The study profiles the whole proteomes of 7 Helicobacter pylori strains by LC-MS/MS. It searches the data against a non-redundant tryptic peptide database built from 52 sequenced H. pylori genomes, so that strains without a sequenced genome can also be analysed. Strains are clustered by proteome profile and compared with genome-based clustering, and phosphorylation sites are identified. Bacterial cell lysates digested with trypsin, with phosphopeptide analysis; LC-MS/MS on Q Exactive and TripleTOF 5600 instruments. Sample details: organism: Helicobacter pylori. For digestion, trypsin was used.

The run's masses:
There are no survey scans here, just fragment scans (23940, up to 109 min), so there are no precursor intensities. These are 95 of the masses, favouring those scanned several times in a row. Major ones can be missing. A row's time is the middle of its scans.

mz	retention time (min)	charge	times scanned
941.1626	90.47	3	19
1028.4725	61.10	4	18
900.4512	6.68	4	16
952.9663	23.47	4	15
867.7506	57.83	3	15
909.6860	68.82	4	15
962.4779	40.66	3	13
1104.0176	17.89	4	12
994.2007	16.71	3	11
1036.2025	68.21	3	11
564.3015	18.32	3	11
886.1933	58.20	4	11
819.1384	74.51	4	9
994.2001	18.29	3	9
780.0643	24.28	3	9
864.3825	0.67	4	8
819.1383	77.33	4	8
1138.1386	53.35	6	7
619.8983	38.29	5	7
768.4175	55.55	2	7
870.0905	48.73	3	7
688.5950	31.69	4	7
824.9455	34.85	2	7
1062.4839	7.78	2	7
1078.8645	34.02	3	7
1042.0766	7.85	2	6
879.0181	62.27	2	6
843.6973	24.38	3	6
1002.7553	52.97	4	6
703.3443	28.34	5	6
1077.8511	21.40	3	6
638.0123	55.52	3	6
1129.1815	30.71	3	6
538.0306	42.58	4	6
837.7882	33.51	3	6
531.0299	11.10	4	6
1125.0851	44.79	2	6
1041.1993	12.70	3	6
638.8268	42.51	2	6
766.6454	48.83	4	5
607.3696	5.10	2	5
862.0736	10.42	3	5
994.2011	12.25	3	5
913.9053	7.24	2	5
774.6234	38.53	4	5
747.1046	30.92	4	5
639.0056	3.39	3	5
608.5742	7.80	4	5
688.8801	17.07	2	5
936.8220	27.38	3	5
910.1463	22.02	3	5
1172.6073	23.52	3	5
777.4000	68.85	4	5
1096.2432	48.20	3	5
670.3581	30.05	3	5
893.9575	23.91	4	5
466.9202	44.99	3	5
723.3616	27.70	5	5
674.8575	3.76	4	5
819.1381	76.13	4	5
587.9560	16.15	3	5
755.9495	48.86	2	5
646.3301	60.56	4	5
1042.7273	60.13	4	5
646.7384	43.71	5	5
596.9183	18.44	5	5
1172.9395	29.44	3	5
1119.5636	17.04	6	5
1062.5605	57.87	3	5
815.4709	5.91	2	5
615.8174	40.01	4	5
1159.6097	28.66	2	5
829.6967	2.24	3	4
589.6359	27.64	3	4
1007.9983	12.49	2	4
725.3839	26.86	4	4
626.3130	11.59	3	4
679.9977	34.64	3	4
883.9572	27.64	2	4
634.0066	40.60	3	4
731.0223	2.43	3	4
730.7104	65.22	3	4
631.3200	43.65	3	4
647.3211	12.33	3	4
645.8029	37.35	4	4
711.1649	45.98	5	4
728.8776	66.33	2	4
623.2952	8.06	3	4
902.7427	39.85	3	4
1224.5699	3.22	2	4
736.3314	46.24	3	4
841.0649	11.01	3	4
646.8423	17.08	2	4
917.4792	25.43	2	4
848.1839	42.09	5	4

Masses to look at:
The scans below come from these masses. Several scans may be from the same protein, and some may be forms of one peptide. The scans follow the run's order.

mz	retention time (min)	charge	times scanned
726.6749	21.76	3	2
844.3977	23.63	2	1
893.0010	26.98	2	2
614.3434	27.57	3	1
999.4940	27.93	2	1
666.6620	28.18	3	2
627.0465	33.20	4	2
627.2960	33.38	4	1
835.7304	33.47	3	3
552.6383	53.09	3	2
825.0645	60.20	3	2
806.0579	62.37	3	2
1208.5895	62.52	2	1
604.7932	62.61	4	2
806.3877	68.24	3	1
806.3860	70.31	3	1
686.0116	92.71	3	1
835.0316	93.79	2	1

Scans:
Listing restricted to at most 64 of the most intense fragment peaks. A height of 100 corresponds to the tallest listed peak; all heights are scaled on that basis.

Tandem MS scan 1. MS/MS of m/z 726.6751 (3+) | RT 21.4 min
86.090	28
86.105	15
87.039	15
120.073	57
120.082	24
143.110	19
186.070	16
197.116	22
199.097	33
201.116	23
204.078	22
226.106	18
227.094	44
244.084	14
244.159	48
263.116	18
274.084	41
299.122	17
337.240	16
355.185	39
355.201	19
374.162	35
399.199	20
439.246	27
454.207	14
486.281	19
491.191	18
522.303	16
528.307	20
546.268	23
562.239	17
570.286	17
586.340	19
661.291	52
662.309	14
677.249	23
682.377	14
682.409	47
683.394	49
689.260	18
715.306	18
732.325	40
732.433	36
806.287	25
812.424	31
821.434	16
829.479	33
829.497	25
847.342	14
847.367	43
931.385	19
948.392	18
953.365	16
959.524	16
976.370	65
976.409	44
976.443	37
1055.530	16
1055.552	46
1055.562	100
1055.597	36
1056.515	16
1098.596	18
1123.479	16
Plausible peptides:
* (cam)-LPMFDADEFPEFPVIEPK (confidence 0.70)
Matched peaks: imm. F (120.08); y2+ (244.16); y3-H2O+ (355.20); b3+ (399.20); y4+ (486.28); internal-PMFD (491.19); b4+ (546.27); internal-PEFPV (570.29); b5+ (661.29); internal-PMFDAD (677.25); y6+ (682.41); b6+ (732.33); y7+ (829.48); b7+ (847.37); b8+ (976.41); y9+ (1055.56); b9+ (1123.48)

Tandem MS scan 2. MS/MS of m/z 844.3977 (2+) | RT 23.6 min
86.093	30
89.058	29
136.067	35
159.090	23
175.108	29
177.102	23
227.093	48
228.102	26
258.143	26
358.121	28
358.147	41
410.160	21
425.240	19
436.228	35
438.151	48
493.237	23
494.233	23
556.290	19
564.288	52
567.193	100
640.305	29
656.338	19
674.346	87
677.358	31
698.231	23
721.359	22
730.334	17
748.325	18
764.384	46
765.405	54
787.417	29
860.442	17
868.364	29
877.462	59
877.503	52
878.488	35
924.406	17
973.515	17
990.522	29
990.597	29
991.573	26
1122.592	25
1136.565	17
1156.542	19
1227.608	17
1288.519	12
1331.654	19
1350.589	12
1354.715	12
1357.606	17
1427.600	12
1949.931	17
Plausible peptides:
* (pyro)-QNDPEMILSLAGGGFR (confidence 0.90)
Matched peaks: imm. L/I (86.09); y4+ (436.23); b4+ (438.15); y6+ (564.29); b5+ (567.19); y13++ (674.35); y7+ (677.36); b6+ (698.23); y9-NH3+ (860.44); y9+ (877.50); b8+ (924.41)

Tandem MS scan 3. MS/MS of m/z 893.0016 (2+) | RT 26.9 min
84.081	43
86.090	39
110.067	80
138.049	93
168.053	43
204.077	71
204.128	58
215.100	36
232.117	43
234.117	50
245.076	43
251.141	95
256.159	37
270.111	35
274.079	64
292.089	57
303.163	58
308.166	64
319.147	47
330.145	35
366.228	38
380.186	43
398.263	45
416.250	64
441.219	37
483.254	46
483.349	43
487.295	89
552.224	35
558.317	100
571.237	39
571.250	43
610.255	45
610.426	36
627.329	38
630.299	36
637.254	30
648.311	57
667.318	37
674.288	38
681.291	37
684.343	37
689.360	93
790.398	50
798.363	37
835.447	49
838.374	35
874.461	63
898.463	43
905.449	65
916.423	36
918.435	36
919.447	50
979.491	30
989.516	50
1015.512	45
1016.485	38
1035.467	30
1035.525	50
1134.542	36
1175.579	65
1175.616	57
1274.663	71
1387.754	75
Plausible peptides:
* KVGILVWDLITEVN(deam)GK (confidence 0.55)
Matched peaks: imm. K-NH3 (84.08); b6+ (610.43); y6-H2O+ (630.30); y6+ (648.31); y9+ (989.52); y10+ (1175.58); y11+ (1274.66); y12+ (1387.75)

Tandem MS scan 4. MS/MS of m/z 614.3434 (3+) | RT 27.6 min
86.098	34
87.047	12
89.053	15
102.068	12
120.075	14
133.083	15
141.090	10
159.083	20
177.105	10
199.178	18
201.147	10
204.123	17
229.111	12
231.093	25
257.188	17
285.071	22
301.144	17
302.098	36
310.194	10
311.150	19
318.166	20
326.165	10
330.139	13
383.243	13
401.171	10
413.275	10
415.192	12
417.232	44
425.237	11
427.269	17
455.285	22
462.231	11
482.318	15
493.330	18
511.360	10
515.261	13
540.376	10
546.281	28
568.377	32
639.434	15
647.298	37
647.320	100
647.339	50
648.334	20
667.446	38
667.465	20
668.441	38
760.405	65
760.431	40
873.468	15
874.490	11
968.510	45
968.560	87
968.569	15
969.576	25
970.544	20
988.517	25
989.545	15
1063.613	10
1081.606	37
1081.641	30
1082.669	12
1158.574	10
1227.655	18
Plausible peptides: not identified

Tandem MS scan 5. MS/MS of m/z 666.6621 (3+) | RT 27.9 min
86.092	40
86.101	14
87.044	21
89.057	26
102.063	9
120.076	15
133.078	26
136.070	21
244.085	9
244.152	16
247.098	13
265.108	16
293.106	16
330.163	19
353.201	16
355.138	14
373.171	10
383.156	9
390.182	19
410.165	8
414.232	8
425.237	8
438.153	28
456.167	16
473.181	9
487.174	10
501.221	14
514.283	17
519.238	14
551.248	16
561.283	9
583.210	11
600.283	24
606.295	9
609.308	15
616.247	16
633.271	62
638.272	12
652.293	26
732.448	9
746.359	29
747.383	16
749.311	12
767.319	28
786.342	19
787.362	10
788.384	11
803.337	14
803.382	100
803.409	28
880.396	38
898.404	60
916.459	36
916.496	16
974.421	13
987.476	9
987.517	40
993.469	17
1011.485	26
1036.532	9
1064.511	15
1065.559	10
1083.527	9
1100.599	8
Plausible peptides:
* EYYLTDLIALGINENEK (confidence 0.90)
Matched peaks: imm. L/I (86.09); b2+ (293.11); internal-LTD (330.16); y3-NH3+ (373.17); b3-H2O+ (438.15); b3+ (456.17); internal-NENE (487.17); y4-H2O+ (501.22); y4+ (519.24); b4-H2O+ (551.25); y5-NH3+ (616.25); y5+ (633.27); b5-H2O+ (652.29); y6+ (746.36); b6-H2O+ (767.32); y7-NH3+ (786.34); y7+ (803.38); b7-H2O+ (880.40); b7+ (898.40); y8+ (916.46); y9+ (987.52); b8-H2O+ (993.47); b8+ (1011.49); b9-H2O+ (1064.51); y10+ (1100.60)

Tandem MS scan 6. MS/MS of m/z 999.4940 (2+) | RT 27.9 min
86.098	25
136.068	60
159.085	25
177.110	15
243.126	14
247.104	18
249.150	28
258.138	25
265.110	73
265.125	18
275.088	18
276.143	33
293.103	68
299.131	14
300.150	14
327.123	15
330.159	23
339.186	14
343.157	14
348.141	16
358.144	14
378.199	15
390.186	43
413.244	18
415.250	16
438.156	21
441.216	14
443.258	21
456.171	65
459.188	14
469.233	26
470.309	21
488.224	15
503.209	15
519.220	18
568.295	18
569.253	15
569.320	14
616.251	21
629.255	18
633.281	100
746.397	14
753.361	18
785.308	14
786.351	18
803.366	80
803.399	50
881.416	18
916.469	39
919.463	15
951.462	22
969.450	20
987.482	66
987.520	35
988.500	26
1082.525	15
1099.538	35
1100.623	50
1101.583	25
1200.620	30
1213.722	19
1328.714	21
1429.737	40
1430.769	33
The same neutral mass as scan 5, in a different charge state and at about the same time. Recurring here: that scan's b3+, y5+, y7+, y8+ and y9+.
Plausible peptides:
* EYYLTDLIALGINENEK (confidence 0.90)
Matched peaks: imm. L/I (86.10); internal-YLT (378.20); b3-H2O+ (438.16); b3+ (456.17); b4+ (569.25); y5-NH3+ (616.25); y5+ (633.28); y7-NH3+ (786.35); y7+ (803.40); y8+ (916.47); y9+ (987.52); b9+ (1082.53); y12+ (1328.71); y13+ (1429.74)

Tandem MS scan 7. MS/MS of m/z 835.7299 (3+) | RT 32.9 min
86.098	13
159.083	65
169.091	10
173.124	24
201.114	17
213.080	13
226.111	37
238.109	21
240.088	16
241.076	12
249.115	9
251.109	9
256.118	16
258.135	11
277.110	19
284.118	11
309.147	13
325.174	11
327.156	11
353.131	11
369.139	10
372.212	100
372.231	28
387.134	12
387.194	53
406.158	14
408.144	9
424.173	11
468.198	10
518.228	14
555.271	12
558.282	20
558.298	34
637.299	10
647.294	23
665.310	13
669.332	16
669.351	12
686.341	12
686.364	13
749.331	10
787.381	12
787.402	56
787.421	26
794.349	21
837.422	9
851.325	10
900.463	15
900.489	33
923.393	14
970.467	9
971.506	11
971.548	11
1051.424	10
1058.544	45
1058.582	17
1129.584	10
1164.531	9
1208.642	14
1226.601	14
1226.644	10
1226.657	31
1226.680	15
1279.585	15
Plausible peptides:
* SLWMFEEQIDPASALTQWPQK (confidence 0.99)
Matched peaks: imm. L/I (86.10); y3+ (372.23); internal-FEE (406.16); y4+ (558.30); b5-H2O+ (647.29); b5+ (665.31); y5-NH3+ (669.33); y5+ (686.36); y6+ (787.40); b6+ (794.35); y7+ (900.49); b7+ (923.39); y8+ (971.55); y9+ (1058.58); y10+ (1129.58); b9+ (1164.53); y11-H2O+ (1208.64); y11+ (1226.66); b10+ (1279.59)

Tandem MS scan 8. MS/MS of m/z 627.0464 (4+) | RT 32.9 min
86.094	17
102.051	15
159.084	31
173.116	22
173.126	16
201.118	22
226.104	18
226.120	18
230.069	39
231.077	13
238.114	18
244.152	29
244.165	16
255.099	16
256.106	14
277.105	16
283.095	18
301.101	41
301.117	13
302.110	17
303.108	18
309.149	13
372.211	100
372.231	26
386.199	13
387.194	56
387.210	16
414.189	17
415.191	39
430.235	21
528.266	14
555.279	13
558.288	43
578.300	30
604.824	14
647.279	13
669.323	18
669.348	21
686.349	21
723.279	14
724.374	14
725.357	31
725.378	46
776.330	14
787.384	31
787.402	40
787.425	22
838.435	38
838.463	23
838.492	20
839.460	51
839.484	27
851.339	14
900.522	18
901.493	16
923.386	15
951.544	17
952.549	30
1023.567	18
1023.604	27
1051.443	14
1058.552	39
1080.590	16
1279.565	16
Same neutral mass as scan 7, in a different charge state and at about the same time. The peaks in common include that scan's b7+, b10+, y3+, y4+, y5+ and y6+.
Plausible peptides:
* SLWMFEEQIDPASALTQWPQK (confidence 0.90)
Matched peaks: imm. L/I (86.09); a2+ (173.13); b2+ (201.12); y3+ (372.23); b3+ (387.21); y4+ (558.29); y11-H2O++ (604.82); y5-NH3+ (669.32); y5+ (686.35); b6-H2O+ (776.33); y6+ (787.40); b7+ (923.39); b8+ (1051.44); y9+ (1058.55); b10+ (1279.57)

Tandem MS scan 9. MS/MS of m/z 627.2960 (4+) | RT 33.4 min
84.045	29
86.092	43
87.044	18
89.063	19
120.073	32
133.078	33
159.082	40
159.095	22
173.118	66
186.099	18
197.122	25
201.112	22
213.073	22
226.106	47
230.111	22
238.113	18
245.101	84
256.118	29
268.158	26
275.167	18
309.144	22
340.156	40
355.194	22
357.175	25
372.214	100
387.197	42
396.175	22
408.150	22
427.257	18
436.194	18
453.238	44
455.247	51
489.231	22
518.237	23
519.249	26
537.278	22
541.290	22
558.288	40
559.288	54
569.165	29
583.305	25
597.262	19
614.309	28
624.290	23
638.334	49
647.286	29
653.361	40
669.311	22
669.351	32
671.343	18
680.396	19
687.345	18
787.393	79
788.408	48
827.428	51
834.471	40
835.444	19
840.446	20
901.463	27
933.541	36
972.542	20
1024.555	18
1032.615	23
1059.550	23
Plausible peptides:
* SLWMFEEQIDPASALTQWPQ(deam)K (confidence 0.45)
* SLWMFEEQIDPASALTQ(deam)WPQK (confidence 0.10)
Same sequence; the site is what is uncertain.
Matched peaks, taking the likeliest candidate: imm. E-H2O (84.05); b3+ (387.20); b4+ (518.24); y4+ (559.29); y5+ (687.35); y6+ (788.41); y7+ (901.46); y9+ (1059.55)

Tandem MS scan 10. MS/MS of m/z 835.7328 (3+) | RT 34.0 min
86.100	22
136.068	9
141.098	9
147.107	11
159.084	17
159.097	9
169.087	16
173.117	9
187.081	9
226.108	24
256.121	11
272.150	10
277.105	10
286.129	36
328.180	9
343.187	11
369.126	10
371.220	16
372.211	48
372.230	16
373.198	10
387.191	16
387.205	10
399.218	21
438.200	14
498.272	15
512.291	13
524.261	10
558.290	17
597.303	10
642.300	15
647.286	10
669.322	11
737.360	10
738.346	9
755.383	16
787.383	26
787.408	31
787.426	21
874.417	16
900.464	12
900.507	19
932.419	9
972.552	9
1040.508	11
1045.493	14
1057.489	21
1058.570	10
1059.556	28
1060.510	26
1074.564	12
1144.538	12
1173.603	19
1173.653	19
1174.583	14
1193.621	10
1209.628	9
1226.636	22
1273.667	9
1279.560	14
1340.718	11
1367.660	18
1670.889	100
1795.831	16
Same precursor as scan 7. Shared peaks include scan 7's b10+, y3+, y6+, y7+, y9+ and y11+.
Plausible peptides:
* SLWMFEEQIDPASALTQWPQK (confidence 0.90)
Matched peaks: y3+ (372.23); b3+ (387.21); y6+ (787.41); y7+ (900.51); y9+ (1058.57); y19-NH3++ (1144.54); y11-NH3+ (1209.63); y11+ (1226.64); b10+ (1279.56)

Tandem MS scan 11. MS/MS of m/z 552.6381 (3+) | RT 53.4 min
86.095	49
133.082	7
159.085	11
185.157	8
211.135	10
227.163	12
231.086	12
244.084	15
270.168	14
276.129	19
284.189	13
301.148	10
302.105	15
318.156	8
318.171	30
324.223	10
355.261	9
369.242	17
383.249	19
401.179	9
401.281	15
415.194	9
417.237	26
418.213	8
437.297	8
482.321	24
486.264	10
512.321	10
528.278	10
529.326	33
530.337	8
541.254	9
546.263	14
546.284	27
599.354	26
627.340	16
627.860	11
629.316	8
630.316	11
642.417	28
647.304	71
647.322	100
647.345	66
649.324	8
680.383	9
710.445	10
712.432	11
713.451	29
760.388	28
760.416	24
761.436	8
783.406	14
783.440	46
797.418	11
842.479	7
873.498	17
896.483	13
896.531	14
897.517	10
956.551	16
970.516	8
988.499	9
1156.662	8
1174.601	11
Plausible peptides:
* VGILVWDLITEVNGK (confidence 0.90)
Matched peaks: imm. L/I (86.10); y3-NH3+ (301.15); y3+ (318.17); internal-VWD (401.18); internal-WDL (415.19); y4+ (417.24); y9-NH3++ (486.26); internal-ILVW (512.32); y5-H2O+ (528.28); y5+ (546.28); y6-H2O+ (629.32); y6-NH3+ (630.32); y6+ (647.35); y7+ (760.42); b7+ (783.44); y8+ (873.50); b8+ (896.53); y9-H2O+ (970.52); y10+ (1174.60)

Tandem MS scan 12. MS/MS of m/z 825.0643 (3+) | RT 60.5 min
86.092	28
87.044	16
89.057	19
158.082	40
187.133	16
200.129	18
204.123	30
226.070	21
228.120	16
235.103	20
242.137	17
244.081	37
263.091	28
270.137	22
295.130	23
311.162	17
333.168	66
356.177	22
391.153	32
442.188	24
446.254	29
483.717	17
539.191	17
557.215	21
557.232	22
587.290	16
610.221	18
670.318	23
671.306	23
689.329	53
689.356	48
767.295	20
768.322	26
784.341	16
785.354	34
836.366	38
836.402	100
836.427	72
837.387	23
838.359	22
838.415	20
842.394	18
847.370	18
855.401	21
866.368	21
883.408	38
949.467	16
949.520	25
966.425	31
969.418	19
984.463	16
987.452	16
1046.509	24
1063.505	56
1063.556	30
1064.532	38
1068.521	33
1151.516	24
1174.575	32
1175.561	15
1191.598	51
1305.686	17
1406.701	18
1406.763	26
Plausible peptides:
* NAPTNEDLNVTLQNIFNE(cam)IEK (confidence 0.20)
* NAPTNEDLNVTLQNIFNEIE(cam)K (confidence 0.15)
Same sequence; the site is what is uncertain.
Matched peaks, taking the likeliest candidate: internal-PTNEDL (670.32); y5+ (689.36); y6+ (836.43); b8-H2O+ (837.39); b8-NH3+ (838.36); b8+ (855.40); y7+ (949.52); b9+ (969.42); y8-NH3+ (1046.51); y8+ (1063.56); b10+ (1068.52); y9-NH3+ (1174.58); y9+ (1191.60)

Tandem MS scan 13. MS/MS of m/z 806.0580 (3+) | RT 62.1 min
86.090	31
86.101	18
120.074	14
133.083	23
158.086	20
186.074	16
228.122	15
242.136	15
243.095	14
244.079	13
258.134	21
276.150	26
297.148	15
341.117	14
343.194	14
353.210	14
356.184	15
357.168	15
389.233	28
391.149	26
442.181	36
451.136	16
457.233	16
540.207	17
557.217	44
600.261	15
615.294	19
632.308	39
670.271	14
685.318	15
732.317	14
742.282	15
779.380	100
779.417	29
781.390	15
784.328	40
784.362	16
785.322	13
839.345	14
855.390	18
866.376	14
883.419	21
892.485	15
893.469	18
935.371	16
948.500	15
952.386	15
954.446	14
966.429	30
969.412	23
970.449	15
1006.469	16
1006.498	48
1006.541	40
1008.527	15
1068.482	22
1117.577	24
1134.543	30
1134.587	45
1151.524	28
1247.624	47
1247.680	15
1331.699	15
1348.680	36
Plausible peptides:
* NAPTNEDLNVTLQNIFNEIEK (confidence 0.90)
Matched peaks: y2+ (276.15); internal-TLQ (343.19); y3+ (389.23); internal-TLQN (457.23); internal-PTNED (557.22); y5-NH3+ (615.29); y5+ (632.31); b7+ (742.28); y6+ (779.38); y13++ (781.39); b8+ (855.39); y7+ (892.49); b9-NH3+ (952.39); b9+ (969.41); y8+ (1006.50); b10+ (1068.48); y9+ (1134.59); b11-H2O+ (1151.52); y10+ (1247.68); y11-NH3+ (1331.70); y11+ (1348.68)

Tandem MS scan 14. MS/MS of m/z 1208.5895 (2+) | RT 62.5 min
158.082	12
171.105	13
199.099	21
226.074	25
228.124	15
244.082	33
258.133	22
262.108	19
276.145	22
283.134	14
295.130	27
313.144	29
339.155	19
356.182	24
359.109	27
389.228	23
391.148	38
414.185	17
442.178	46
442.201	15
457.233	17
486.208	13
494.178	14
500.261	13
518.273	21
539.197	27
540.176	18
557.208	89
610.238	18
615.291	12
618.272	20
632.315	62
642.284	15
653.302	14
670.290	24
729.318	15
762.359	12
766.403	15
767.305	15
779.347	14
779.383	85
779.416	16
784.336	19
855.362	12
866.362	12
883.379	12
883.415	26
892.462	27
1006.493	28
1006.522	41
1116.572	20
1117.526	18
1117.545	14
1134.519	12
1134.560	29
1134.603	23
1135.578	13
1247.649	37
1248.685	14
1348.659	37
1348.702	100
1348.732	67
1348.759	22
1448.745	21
The same neutral mass as scan 13, in a different charge state and at about the same time. Shared peaks include that scan's y3+, y5+, y6+ and y11+.
Plausible peptides:
* NAPTNEDLNVTLQNIFNEIEK (confidence 0.90)
Matched peaks: b3+ (283.13); internal-PTN (313.14); y3+ (389.23); internal-TLQN (457.23); y4-H2O+ (500.26); y4+ (518.27); internal-PTNED (557.21); b6-NH3+ (610.24); y5-NH3+ (615.29); y5+ (632.32); internal-PTNEDL (670.29); y6-NH3+ (762.36); y6+ (779.38); b8+ (855.36); y7+ (892.46); y8+ (1006.52); y9-H2O+ (1116.57); y9-NH3+ (1117.55); y9+ (1134.56); y10+ (1247.65); y11+ (1348.70)

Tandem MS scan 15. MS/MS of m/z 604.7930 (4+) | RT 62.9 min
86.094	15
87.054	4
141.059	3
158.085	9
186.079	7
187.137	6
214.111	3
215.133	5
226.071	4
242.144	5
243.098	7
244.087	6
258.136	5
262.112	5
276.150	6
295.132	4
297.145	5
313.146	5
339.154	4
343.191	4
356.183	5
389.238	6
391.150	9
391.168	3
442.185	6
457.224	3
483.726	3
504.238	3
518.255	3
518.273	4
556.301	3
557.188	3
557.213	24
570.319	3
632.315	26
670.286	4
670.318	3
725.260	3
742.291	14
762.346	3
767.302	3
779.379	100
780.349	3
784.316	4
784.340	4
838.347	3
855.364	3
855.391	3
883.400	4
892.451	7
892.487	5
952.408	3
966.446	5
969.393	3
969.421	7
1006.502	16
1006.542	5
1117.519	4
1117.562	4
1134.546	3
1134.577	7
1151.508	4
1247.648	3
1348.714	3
Same neutral mass as scan 13, in a different charge state. Recurring here: that scan's b9+, y2+, y3+, y5+, y6+, y7+, y8+ and y9+.
Plausible peptides:
* NAPTNEDLNVTLQNIFNEIEK (confidence 0.99)
Matched peaks: imm. L/I (86.09); a1+ (87.05); y2+ (276.15); internal-PTN (313.15); y3+ (389.24); internal-IFNE (504.24); y4+ (518.27); internal-PTNED (557.21); y5+ (632.32); b7-NH3+ (725.26); b7+ (742.29); y6-NH3+ (762.35); y6+ (779.38); b8-NH3+ (838.35); b8+ (855.39); y7+ (892.49); b9-NH3+ (952.41); b9+ (969.42); y8+ (1006.50); y9-NH3+ (1117.56); y9+ (1134.58); b11-H2O+ (1151.51); y10+ (1247.65); y11+ (1348.71)

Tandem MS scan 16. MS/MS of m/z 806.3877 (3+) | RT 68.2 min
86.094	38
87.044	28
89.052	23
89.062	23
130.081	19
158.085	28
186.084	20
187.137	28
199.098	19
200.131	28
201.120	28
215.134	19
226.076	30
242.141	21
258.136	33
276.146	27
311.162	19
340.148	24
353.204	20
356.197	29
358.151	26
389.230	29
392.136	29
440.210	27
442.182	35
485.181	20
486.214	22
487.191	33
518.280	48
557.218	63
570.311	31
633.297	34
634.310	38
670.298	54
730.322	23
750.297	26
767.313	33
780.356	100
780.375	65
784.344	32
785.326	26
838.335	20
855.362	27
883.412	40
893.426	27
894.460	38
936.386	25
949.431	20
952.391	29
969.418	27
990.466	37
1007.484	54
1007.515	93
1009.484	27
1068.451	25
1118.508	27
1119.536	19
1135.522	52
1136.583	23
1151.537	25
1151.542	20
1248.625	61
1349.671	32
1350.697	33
Relative to scan 14, the neutral mass is about 0.98 Da heavier. The peaks in common include that scan's b8+, y3+ and y4+. Shifted by that mass: that scan's y5+ to 633.30, y6+ to 780.38, y8+ to 1007.52, y10+ to 1248.63, y11+ to 1349.67.
Plausible peptides:
* NAPTNEDLNVTLQNIFN(deam)EIEK (confidence 0.90)
Matched peaks: imm. L/I (86.09); b2+ (186.08); y3+ (389.23); y4+ (518.28); y5+ (633.30); internal-PTNEDL (670.30); y6+ (780.38); b8-NH3+ (838.34); b8+ (855.36); b9-NH3+ (952.39); b9+ (969.42); y8-NH3+ (990.47); y8+ (1007.52); y9-NH3+ (1118.51); b11-H2O+ (1151.54); y10+ (1248.63); y11+ (1349.67)

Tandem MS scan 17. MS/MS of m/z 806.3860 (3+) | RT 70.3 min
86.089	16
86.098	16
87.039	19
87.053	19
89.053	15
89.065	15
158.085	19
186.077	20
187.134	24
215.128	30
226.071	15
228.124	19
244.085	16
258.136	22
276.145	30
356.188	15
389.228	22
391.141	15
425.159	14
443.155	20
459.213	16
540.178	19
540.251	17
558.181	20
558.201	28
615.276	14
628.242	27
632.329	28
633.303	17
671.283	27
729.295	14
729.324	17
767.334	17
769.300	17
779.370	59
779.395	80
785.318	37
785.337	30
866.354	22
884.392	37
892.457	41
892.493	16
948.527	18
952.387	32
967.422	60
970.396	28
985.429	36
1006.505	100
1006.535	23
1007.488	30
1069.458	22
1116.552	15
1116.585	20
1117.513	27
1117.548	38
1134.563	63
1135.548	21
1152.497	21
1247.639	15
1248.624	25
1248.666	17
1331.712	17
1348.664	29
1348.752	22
Plausible peptides:
* NAPTNEDLN(deam)VTLQNIFNEIEK (confidence 0.40)
* NAPTN(deam)EDLNVTLQNIFNEIEK (confidence 0.20)
* N(deam)APTNEDLNVTLQNIFNEIEK (confidence 0.20)
Same sequence; the site is what is uncertain.
Matched peaks, taking the likeliest candidate: imm. L/I (86.10); y5+ (632.33); y6+ (779.40); y7+ (892.49); b9-H2O+ (952.39); b9+ (970.40); y8+ (1006.54); y19++ (1116.55); y9-H2O+ (1116.59); y9-NH3+ (1117.55); y9+ (1134.56); b11-H2O+ (1152.50); y10+ (1247.64)

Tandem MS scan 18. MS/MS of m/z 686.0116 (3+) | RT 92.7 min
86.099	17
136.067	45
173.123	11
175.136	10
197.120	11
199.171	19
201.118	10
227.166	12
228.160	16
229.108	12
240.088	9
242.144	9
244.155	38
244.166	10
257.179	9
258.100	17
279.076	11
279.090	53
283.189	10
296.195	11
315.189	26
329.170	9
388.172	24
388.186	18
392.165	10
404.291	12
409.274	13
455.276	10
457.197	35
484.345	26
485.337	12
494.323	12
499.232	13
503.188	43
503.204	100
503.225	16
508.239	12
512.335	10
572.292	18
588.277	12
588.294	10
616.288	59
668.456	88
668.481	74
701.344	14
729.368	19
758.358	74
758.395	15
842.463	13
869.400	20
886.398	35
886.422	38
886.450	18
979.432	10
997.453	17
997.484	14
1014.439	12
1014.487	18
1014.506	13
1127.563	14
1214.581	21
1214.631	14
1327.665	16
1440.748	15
Plausible peptides:
* (pyro)-QLYDLLLSIQQGEQEAPK (confidence 0.99)
Matched peaks: y2+ (244.17); b3+ (388.19); y9-NH3++ (499.23); b4+ (503.20); y5+ (572.29); a5+ (588.29); b5+ (616.29); y6+ (701.34); b6+ (729.37); y7+ (758.36); b7+ (842.46); y8-NH3+ (869.40); y8+ (886.42); y9-NH3+ (997.45); y9+ (1014.49); y10+ (1127.56); y11+ (1214.58); y12+ (1327.67); y13+ (1440.75)

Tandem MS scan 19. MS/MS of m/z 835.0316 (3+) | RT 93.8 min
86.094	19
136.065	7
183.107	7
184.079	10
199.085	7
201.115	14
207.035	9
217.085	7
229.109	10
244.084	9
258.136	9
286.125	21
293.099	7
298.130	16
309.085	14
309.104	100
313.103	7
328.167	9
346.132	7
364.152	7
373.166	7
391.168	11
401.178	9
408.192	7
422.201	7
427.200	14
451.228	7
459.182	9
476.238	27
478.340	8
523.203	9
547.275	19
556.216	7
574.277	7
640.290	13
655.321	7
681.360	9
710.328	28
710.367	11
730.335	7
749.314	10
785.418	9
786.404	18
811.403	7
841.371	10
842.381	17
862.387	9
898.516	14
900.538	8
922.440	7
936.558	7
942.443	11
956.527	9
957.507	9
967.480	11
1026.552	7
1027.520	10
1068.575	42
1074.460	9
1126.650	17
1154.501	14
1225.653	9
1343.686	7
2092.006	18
Plausible peptides:
* SGIDVFGDAYEYLMTMYASNAGK (confidence 0.90)
Matched peaks: imm. L/I (86.09); b4+ (373.17); y5+ (476.24); y6+ (547.28); y7+ (710.33); y8+ (841.37); b9+ (862.39); y9+ (942.44); b11+ (1154.50)

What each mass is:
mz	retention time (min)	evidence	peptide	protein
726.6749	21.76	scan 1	(cam)-LPMFDADEFPEFPVIEPK (uncertain)	a variant or close relative of dnaN, if the peptide is right
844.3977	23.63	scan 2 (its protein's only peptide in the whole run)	(pyro)-QNDPEMILSLAGGGFR	prephenate dehydrogenase (A0AAE7P629) (rests on one peptide)
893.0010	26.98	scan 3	KVGILVWDLITEVN(deam)GK (uncertain)	htrA, if the peptide is right
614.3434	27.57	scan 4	no label	-
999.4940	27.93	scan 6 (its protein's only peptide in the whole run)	EYYLTDLIALGINENEK	a variant or close relative of glmU (rests on one peptide)
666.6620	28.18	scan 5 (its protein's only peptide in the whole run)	EYYLTDLIALGINENEK	a variant or close relative of glmU (rests on one peptide)
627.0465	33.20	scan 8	SLWMFEEQIDPASALTQWPQK	a variant or close relative of porD
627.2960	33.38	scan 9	SLWMFEEQIDPASALTQWPQ(deam)K (only a guess)	a variant or close relative of porD, if the peptide is right
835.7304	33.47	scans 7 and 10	SLWMFEEQIDPASALTQWPQK	a variant or close relative of porD
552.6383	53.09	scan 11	VGILVWDLITEVNGK	htrA
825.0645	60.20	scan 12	NAPTNEDLNVTLQNIFNE(cam)IEK (only a guess)	site-specific DNA-methyltransferase (adenine-specific) (A0A1Q9J9G4), if the peptide is right
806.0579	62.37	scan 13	NAPTNEDLNVTLQNIFNEIEK	site-specific DNA-methyltransferase (adenine-specific) (A0A1Q9J9G4)
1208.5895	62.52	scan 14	NAPTNEDLNVTLQNIFNEIEK	site-specific DNA-methyltransferase (adenine-specific) (A0A1Q9J9G4)
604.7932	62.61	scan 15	NAPTNEDLNVTLQNIFNEIEK	site-specific DNA-methyltransferase (adenine-specific) (A0A1Q9J9G4)
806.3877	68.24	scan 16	NAPTNEDLNVTLQNIFN(deam)EIEK	site-specific DNA-methyltransferase (adenine-specific) (A0A1Q9J9G4)
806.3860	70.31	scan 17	NAPTNEDLN(deam)VTLQNIFNEIEK (only a guess)	site-specific DNA-methyltransferase (adenine-specific) (A0A1Q9J9G4), if the peptide is right
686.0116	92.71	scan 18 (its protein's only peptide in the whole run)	(pyro)-QLYDLLLSIQQGEQEAPK	ilvE (rests on one peptide)
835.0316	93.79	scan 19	SGIDVFGDAYEYLMTMYASNAGK	site-specific DNA-methyltransferase (adenine-specific) (A0A1Q9J9G4)

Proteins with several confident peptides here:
- Scans 13, 14, 15, 16 and 19: 2 peptides of site-specific DNA-methyltransferase (adenine-specific) (BIZ48_03595, A0A1Q9J9G4). These scans cover residues 114-134 and 188-210 of its 531 residues. Scans 12 and 17 may belong here too.